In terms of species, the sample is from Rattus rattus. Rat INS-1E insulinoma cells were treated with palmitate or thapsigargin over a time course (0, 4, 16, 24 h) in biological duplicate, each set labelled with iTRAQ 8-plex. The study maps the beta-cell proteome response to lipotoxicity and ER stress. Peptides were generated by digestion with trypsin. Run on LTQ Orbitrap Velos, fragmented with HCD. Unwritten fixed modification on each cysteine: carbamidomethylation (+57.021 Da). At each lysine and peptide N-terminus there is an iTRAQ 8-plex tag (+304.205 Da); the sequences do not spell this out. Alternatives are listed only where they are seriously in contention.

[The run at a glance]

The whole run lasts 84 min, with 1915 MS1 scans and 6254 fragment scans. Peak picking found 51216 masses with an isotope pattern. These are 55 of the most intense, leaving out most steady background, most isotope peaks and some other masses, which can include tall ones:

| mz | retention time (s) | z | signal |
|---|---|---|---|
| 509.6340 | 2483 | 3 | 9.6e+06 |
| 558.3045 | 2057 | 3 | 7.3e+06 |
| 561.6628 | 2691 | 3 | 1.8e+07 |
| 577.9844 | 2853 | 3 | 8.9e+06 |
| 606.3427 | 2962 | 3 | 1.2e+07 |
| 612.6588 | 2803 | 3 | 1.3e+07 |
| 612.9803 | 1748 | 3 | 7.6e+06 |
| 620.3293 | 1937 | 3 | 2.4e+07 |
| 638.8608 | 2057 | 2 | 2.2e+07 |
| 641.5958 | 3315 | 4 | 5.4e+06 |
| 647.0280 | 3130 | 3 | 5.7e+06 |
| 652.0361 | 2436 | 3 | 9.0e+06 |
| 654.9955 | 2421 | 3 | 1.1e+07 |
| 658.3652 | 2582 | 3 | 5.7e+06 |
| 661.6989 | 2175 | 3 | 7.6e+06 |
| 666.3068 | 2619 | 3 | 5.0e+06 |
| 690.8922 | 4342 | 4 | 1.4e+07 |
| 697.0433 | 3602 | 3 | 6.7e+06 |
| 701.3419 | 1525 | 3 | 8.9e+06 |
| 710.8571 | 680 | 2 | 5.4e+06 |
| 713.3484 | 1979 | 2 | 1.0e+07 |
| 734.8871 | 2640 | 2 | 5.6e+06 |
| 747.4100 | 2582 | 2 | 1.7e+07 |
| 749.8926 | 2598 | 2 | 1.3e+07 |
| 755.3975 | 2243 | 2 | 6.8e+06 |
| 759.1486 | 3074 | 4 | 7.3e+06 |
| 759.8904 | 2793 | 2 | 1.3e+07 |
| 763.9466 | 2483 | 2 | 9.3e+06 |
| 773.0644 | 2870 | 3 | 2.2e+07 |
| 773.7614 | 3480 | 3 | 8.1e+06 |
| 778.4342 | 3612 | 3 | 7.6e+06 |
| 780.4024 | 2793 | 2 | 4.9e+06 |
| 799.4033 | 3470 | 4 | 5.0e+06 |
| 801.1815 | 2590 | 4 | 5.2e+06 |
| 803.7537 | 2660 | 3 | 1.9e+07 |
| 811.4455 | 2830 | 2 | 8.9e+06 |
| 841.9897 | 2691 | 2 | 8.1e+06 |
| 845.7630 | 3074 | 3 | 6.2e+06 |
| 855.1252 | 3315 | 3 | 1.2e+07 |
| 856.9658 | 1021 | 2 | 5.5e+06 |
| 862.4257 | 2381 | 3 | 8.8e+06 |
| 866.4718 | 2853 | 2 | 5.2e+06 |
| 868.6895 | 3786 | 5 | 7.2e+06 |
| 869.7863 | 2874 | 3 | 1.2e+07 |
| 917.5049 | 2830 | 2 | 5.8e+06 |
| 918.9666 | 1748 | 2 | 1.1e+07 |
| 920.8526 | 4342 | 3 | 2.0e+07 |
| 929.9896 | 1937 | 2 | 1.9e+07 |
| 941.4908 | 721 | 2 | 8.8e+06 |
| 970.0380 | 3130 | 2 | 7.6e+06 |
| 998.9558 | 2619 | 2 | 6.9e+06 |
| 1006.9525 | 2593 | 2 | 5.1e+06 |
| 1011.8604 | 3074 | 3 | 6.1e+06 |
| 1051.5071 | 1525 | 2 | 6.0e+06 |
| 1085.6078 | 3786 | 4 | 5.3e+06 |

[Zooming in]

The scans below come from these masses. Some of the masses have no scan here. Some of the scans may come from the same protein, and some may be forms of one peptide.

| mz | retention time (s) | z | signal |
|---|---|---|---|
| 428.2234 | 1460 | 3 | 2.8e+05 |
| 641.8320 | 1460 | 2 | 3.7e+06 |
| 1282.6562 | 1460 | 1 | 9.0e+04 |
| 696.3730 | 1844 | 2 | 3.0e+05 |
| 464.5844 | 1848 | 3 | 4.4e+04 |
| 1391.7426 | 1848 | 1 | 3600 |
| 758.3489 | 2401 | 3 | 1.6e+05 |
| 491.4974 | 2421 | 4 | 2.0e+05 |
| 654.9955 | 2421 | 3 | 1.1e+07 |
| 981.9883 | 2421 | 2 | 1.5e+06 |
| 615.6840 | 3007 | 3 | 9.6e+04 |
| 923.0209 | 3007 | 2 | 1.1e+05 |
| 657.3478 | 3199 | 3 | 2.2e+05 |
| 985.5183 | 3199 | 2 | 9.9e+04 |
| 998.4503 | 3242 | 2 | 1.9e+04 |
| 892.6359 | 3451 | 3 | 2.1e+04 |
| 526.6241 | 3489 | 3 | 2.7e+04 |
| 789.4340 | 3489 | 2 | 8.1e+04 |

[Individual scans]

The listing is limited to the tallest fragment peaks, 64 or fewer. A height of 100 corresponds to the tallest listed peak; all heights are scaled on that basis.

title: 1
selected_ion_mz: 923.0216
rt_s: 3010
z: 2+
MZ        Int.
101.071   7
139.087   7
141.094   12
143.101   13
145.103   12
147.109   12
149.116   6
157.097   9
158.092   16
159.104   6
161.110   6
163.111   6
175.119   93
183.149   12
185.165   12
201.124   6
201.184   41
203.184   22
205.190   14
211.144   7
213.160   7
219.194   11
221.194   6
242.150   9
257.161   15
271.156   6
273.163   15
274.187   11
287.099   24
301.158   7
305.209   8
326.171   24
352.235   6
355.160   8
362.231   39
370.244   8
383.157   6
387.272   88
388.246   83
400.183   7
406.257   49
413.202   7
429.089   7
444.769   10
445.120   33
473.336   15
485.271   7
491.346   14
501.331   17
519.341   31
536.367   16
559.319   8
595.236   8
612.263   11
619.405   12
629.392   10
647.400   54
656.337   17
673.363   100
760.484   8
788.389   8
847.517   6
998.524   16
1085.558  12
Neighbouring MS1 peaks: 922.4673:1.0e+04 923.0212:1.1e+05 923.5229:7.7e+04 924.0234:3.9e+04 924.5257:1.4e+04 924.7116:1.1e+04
Peptide matches:
#1 TLQISPLDNGDLVR | high, 99%
Ion assignments:
Q immonium 101.071
y1-NH3 158.092
y1 175.119
internal-PL-CO 183.149
internal-LV-CO 185.165
internal-IS 201.124
internal-PL 211.144
internal-LV 213.160
internal-LQ 242.150
y2-NH3 257.161
y2 274.187
internal-DNG 287.099
tag ion 305.209
internal-PLD 326.171
y3-NH3 370.244
y3 387.272
internal-LDNG 400.183
b1 406.257
internal-SPLD 413.202
y4-NH3 485.271
a2 491.346
b2-H2O 501.331
b2 519.341
y5 559.319
internal-PLDNGD 612.263
a3 619.405
b3-H2O 629.392
b3 647.400
y6-NH3 656.337
y6 673.363
b4 760.484
y7 788.389
b5 847.517
y9 998.524
y10 1085.558

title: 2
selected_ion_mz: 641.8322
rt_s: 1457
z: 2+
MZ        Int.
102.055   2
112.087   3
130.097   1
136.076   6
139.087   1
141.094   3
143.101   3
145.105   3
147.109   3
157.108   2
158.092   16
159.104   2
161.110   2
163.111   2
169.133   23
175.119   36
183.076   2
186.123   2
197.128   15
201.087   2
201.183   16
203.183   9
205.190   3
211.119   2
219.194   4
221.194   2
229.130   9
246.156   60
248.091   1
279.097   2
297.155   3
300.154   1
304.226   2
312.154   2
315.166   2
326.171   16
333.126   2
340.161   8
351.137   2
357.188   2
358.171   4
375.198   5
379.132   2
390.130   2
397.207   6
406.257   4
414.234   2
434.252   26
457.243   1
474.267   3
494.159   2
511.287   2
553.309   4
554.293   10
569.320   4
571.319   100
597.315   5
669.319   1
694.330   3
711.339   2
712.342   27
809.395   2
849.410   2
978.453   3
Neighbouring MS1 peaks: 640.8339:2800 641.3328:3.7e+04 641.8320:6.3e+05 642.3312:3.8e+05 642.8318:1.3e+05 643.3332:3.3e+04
Peptide matches:
#1 EYDPVEAR | high, 99%
Ion assignments:
E immonium 102.055
R-NH3 immonium 112.087
Y immonium 136.076
y1-H2O 157.108
y1-NH3 158.092
internal-PV-CO 169.133
y1 175.119
internal-EA-H2O 183.076
internal-PV 197.128
internal-EA 201.087
y2-NH3 229.130
y2 246.156
internal-YD 279.097
internal-VEA 300.154
internal-DPV 312.154
internal-PVE 326.171
y3-H2O 357.188
y3-NH3 358.171
y3 375.198
internal-PVEA 397.207
a1 406.257
b1 434.252
y4-NH3 457.243
y4 474.267
y5-H2O 553.309
y5-NH3 554.293
a2 569.320
y5 571.319
b2 597.315
y6-NH3 669.319
b3-H2O 694.330
b3 712.342
b4 809.395
y7 849.410

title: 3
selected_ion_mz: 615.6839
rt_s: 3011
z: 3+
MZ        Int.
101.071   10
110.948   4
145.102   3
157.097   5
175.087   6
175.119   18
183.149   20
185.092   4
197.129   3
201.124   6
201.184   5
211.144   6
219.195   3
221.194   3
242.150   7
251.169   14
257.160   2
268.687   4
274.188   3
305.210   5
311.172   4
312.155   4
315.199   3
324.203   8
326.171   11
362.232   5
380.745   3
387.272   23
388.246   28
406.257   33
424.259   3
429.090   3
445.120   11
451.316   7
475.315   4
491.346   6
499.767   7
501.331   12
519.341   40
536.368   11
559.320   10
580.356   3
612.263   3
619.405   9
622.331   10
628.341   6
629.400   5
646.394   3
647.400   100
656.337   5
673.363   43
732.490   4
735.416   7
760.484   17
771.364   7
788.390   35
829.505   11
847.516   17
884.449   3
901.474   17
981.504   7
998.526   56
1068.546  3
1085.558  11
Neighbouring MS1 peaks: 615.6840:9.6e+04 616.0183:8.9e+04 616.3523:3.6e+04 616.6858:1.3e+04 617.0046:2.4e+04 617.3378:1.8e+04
Same neutral mass as scan 1, in a different charge state and at about the same time. The peaks in common include scan 1's y1, y2, y3, y5, y6, y7, y9 and y10.
Peptide matches:
#1 TLQISPLDNGDLVR | high, 99%
Ion assignments:
Q immonium 101.071
internal-SP-CO 157.097
y1 175.119
internal-PL-CO 183.149
internal-SP 185.092
internal-IS 201.124
internal-PL 211.144
internal-LQ 242.150
y2-NH3 257.160
y2 274.188
tag ion 305.210
internal-PLD 326.171
y3 387.272
b1 406.257
a2 491.346
y9^2 499.767
b2-H2O 501.331
b2 519.341
y5 559.320
internal-PLDNGD 612.263
a3 619.405
b3 647.400
y6-NH3 656.337
y6 673.363
a4 732.490
b4 760.484
y7-NH3 771.364
y7 788.390
b5-H2O 829.505
b5 847.516
y8-NH3 884.449
y8 901.474
y9-NH3 981.504
y9 998.526
y10 1085.558

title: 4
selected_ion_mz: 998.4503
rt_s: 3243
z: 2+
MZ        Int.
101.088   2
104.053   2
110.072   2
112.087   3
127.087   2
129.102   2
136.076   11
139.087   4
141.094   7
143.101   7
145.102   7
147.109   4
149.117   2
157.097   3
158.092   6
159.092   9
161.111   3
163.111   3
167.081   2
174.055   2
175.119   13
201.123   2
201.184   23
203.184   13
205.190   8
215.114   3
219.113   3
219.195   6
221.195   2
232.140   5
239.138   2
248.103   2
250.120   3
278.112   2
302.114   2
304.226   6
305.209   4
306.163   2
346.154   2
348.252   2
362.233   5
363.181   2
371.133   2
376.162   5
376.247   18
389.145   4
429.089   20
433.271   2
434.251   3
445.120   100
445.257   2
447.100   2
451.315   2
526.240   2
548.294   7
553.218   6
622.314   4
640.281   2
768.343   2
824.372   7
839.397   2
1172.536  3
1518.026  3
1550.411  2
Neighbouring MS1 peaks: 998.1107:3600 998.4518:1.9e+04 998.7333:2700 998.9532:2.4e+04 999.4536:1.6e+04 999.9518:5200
Peptide matches:
#1 AMDSDWFAQNYMGR | high, 99%
Ion assignments:
M immonium 104.053
R-NH3 immonium 112.087
Y immonium 136.076
y1-NH3 158.092
W immonium 159.092
y1 175.119
y2-NH3 215.114
y2 232.140
tag ion 305.209
y3-NH3 346.154
a1 348.252
y3 363.181
internal-SDW-H2O 371.133
b1 376.247
internal-SDW 389.145
y4 526.240
b3 622.314
y5 640.281
y6 768.343
b5 824.372
y7 839.397
y9 1172.536

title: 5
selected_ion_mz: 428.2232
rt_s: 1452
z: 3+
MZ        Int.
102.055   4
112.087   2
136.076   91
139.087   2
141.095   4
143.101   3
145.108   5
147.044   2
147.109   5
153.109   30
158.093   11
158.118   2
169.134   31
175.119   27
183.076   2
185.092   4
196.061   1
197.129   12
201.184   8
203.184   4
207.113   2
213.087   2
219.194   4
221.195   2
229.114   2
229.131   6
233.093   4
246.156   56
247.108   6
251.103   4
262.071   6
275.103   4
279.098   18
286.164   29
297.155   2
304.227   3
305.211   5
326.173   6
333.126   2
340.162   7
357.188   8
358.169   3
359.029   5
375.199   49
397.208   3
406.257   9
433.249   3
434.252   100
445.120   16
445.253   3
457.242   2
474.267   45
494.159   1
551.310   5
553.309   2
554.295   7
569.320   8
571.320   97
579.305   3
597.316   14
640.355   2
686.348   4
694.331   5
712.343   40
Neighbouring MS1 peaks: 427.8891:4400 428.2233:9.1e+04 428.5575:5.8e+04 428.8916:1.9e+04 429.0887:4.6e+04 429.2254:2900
Same neutral mass as scan 2, in a different charge state and at about the same time. The peaks in common include that scan's b1, b2, b3, y1, y2, y3, y4 and y5.
Peptide matches:
#1 EYDPVEAR | high, 99%
Ion assignments:
E immonium 102.055
R-NH3 immonium 112.087
Y immonium 136.076
y1-NH3 158.093
internal-PV-CO 169.134
y1 175.119
internal-DP-CO 185.092
internal-PV 197.129
internal-DP 213.087
internal-VE 229.114
y2-NH3 229.131
y2 246.156
internal-YD-CO 251.103
internal-YD 279.098
y5^2 286.164
tag ion 305.211
internal-PVE 326.173
y3-H2O 357.188
y3-NH3 358.169
y3 375.199
internal-PVEA 397.208
a1 406.257
b1 434.252
y4-NH3 457.242
y4 474.267
y5-H2O 553.309
y5-NH3 554.295
a2 569.320
y5 571.320
b2-H2O 579.305
b2 597.316
y6 686.348
b3-H2O 694.331
b3 712.343

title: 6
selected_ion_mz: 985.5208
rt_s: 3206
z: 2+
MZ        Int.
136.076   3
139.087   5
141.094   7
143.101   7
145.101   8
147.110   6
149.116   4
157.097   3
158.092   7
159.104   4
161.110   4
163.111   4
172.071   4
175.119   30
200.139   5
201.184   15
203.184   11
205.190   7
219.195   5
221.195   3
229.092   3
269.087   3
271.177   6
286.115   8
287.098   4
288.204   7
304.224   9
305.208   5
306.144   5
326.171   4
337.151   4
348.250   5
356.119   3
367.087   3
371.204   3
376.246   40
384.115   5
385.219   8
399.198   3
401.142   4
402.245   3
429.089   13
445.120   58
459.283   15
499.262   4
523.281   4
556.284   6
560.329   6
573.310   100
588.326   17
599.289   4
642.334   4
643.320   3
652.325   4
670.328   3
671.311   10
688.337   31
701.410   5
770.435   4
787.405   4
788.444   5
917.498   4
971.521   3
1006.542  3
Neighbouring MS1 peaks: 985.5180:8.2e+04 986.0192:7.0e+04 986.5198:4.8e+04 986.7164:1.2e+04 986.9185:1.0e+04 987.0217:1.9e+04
Peptide matches:
#1 AM[+15.9949]ELSFALVN[+0.9840]GNNIR | high, 99%
Ion assignments:
y1-NH3 158.092
internal-GN 172.071
y1 175.119
internal-NN 229.092
y2-NH3 271.177
internal-GNN 286.115
internal-N[+0.9840]GN 287.098
y2 288.204
tag ion 305.208
internal-SFA 306.144
a1 348.250
b1 376.246
y3-NH3 385.219
internal-GNNI 399.198
internal-N[+0.9840]GNN 401.142
y3 402.245
b2-CH4SO 459.283
y4-NH3 499.262
b2 523.281
y5-NH3 556.284
y5 573.310
b3-CH4SO 588.326
b3 652.325
y6-NH3 671.311
y6 688.337
b4-CH4SO 701.410
y7 787.405
b5-CH4SO 788.444
y9 971.521
b7-CH4SO 1006.542

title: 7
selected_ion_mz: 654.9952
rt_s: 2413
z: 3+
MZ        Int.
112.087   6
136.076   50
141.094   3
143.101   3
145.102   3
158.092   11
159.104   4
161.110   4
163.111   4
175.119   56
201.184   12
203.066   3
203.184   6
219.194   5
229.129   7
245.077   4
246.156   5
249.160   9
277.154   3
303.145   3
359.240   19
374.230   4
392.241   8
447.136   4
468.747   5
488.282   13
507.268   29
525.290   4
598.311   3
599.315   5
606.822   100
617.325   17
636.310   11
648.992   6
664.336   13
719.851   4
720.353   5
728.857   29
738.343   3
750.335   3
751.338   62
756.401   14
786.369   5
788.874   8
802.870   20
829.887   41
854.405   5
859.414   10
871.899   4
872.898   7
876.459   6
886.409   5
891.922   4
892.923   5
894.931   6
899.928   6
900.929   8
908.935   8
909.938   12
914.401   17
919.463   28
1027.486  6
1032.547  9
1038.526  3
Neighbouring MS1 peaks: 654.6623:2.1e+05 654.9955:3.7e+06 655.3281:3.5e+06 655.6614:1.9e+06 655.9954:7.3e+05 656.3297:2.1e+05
Peptide matches:
#1 SDEDYLYREELAR | high, 99%
Ion assignments:
R-NH3 immonium 112.087
Y immonium 136.076
y1-NH3 158.092
y1 175.119
y2-NH3 229.129
internal-DE 245.077
y2 246.156
internal-YL-CO 249.160
internal-YL 277.154
y3 359.240
b1 392.241
y7^2 468.747
y4 488.282
b2 507.268
y8^2 525.290
y9-NH3^2 598.311
y5-H2O 599.315
y9^2 606.822
y5 617.325
b3 636.310
precursor-H2O^3 648.992
y10^2 664.336
y11-H2O^2 719.851
y11-H2O^2 iso1 720.353
y11^2 728.857
b9^2 738.343
b4 751.338
y6-NH3 756.401
y12^2 786.369
b10^2 802.870
b11^2 859.414
a5 886.409
b12^2 894.931
b5 914.401
y7-NH3 919.463
b6 1027.486
y8-NH3 1032.547

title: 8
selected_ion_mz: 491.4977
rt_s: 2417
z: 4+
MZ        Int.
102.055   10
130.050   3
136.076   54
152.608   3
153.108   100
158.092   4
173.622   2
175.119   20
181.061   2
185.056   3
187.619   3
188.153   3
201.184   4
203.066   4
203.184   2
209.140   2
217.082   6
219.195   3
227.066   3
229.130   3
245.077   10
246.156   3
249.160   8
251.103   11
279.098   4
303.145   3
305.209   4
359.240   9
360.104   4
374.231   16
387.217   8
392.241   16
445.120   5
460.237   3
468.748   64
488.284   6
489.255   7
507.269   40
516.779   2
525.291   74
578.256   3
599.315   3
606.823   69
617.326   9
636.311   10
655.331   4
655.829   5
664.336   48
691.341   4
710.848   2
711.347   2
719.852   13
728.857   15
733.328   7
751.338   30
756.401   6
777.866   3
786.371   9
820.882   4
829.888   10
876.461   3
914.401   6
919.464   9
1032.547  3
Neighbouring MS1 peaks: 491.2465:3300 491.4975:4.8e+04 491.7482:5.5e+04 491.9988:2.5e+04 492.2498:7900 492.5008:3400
Same neutral mass as scan 7, in a different charge state and at about the same time. Recurring here: scan 7's y4, y5, y7^2, y8^2, y9^2, y10^2, y11^2 and y12^2.
Peptide matches:
#1 SDEDYLYREELAR | high, 99%
Ion assignments:
E immonium 102.055
Y immonium 136.076
y1-NH3 158.092
y1 175.119
internal-DE-CO 217.082
internal-DE-H2O 227.066
y2-NH3 229.130
internal-DE 245.077
y2 246.156
internal-DY-CO 251.103
internal-DY 279.098
tag ion 305.209
y3 359.240
internal-DED 360.104
y6^2 387.217
b1 392.241
y7-NH3^2 460.237
y7^2 468.748
y4 488.284
b2 507.269
y8-NH3^2 516.779
y8^2 525.291
internal-YREE 578.256
y5-H2O 599.315
y9^2 606.823
y5 617.326
b3 636.311
y10-H2O^2 655.331
y10-NH3^2 655.829
y10^2 664.336
y11-H2O^2 719.852
y11^2 728.857
b4-H2O 733.328
b4 751.338
y6-NH3 756.401
y12^2 786.371
b5 914.401
y7-NH3 919.464
y8-NH3 1032.547

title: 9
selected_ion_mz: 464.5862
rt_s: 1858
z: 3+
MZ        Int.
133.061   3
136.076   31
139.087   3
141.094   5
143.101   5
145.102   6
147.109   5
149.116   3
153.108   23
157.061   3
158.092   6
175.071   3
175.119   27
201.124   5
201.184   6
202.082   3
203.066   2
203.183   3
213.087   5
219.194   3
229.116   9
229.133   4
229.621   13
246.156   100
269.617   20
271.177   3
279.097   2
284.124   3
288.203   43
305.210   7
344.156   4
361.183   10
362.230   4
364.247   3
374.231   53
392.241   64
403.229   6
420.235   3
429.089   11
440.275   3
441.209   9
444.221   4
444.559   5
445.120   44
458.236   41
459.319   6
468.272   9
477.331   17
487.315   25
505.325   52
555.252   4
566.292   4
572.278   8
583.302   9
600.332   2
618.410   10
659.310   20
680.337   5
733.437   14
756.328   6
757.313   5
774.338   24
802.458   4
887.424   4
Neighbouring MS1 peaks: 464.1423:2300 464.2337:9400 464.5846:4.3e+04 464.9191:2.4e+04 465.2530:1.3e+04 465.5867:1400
Peptide matches:
#1 SILDSNPDAR | high, 99%
Ion assignments:
y1-NH3 158.092
internal-DS-CO 175.071
y1 175.119
internal-LD-CO 201.124
internal-SN 202.082
internal-DS 203.066
internal-PD 213.087
internal-LD 229.116
y4^2 229.621
y2 246.156
internal-PDA 284.124
tag ion 305.210
y3-NH3 344.156
y3 361.183
a1 364.247
b1 392.241
y4-NH3 441.209
y4 458.236
a2 477.331
b2-H2O 487.315
b2 505.325
y5-NH3 555.252
y5 572.278
b3 618.410
y6 659.310
b4 733.437
y7-H2O 756.328
y7-NH3 757.313
y7 774.338
b5-H2O 802.458
y8 887.424

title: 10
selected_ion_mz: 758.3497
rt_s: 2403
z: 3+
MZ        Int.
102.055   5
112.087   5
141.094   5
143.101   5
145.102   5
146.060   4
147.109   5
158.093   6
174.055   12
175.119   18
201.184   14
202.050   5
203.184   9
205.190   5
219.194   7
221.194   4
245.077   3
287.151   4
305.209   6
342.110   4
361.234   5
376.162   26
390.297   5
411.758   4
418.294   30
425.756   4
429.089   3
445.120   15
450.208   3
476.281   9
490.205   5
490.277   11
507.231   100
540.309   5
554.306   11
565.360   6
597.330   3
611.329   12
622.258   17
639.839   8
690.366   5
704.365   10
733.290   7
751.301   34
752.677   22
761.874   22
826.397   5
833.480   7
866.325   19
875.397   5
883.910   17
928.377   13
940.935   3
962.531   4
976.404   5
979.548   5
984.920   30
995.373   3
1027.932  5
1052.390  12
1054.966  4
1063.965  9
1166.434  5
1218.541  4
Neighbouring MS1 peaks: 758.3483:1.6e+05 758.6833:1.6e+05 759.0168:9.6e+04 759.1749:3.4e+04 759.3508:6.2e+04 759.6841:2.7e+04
Peptide matches:
#1 IFREEQNGEDEDGGW[+31.9898]R | fairly high, 90%
Ion assignments:
E immonium 102.055
R-NH3 immonium 112.087
y1-NH3 158.093
y1 175.119
internal-ED 245.077
tag ion 305.209
b3^2 361.234
a1 390.297
b1 418.294
b4^2 425.756
y3 450.208
y4-NH3 490.205
b5^2 490.277
y4 507.231
b6^2 554.306
b2 565.360
b7^2 611.329
y5 622.258
b8^2 639.839
b9^2 704.365
y6-H2O 733.290
y6 751.301
precursor-NH3^3 752.677
b10^2 761.874
b11^2 826.397
b4-NH3 833.480
y7 866.325
b12-NH3^2 875.397
b12^2 883.910
y15^2 928.377
b14^2 940.935
b5-NH3 962.531
b5 979.548
y8 995.373
y9 1052.390
y10 1166.434

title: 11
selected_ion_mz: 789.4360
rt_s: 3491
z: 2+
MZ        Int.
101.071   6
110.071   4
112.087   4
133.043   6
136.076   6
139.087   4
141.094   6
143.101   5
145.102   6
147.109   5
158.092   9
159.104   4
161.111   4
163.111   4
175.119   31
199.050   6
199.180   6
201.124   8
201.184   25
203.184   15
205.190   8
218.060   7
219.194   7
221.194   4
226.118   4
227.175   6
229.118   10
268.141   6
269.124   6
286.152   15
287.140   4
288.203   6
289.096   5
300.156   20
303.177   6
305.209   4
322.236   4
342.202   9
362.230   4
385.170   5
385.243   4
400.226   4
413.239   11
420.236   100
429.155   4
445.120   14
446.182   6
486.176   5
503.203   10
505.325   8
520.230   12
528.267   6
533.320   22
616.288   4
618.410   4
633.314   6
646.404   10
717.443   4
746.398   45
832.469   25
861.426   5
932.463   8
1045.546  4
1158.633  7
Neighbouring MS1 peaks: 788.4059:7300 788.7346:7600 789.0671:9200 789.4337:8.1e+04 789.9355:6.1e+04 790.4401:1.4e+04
Peptide matches:
#1 DLLADLIGCQR | high, 99%
Ion assignments:
Q immonium 101.071
R-NH3 immonium 112.087
C(cam) immonium 133.043
y1-NH3 158.092
y1 175.119
internal-LL-CO 199.180
internal-DL-CO 201.124
internal-GC 218.060
internal-LL 227.175
internal-DL 229.118
y2-NH3 286.152
internal-CQ 289.096
internal-LAD 300.156
y2 303.177
tag ion 305.209
internal-DLI 342.202
internal-LLAD 413.239
b1 420.236
y3-NH3 446.182
y4-NH3 503.203
a2 505.325
y4 520.230
b2 533.320
y5-NH3 616.288
a3 618.410
y5 633.314
b3 646.404
b4 717.443
y6 746.398
b5 832.469
y7 861.426
y8 932.463
y9 1045.546
y10 1158.633

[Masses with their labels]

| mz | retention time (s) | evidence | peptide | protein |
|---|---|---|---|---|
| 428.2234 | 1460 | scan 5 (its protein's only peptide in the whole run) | EYDPVEAR | Mapre2 (rests on one peptide) |
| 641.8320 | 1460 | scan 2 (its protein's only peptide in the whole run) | EYDPVEAR | Mapre2 (rests on one peptide) |
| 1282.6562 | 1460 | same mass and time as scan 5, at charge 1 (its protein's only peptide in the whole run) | EYDPVEAR | Mapre2 (rests on one peptide) |
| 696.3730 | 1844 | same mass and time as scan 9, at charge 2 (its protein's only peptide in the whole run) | SILDSNPDAR | Meak7 (rests on one peptide) |
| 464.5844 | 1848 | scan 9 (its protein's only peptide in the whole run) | SILDSNPDAR | Meak7 (rests on one peptide) |
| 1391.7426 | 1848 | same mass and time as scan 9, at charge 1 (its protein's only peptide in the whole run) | SILDSNPDAR | Meak7 (rests on one peptide) |
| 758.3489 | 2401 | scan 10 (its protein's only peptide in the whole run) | IFREEQNGEDEDGGW[+31.9898]R | Gigyf2 (rests on one peptide) |
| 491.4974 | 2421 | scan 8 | SDEDYLYREELAR | Por |
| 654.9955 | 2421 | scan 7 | SDEDYLYREELAR | Por |
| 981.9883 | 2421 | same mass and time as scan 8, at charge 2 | SDEDYLYREELAR | Por |
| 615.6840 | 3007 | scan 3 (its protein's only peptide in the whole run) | TLQISPLDNGDLVR | Ptpn6 (rests on one peptide) |
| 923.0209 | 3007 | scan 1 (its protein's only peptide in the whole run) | TLQISPLDNGDLVR | Ptpn6 (rests on one peptide) |
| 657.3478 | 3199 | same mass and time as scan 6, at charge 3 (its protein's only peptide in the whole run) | AM[+15.9949]ELSFALVN[+0.9840]GNNIR | Ap1g1 (rests on one peptide) |
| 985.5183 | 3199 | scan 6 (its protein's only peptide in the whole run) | AM[+15.9949]ELSFALVN[+0.9840]GNNIR | Ap1g1 (rests on one peptide) |
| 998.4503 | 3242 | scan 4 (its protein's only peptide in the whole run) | AMDSDWFAQNYMGR | Hadhb (rests on one peptide) |
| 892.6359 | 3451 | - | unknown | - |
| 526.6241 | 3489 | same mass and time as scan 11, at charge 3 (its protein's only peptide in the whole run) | DLLADLIGCQR | Prp4k (rests on one peptide) |
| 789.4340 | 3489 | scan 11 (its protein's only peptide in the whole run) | DLLADLIGCQR | Prp4k (rests on one peptide) |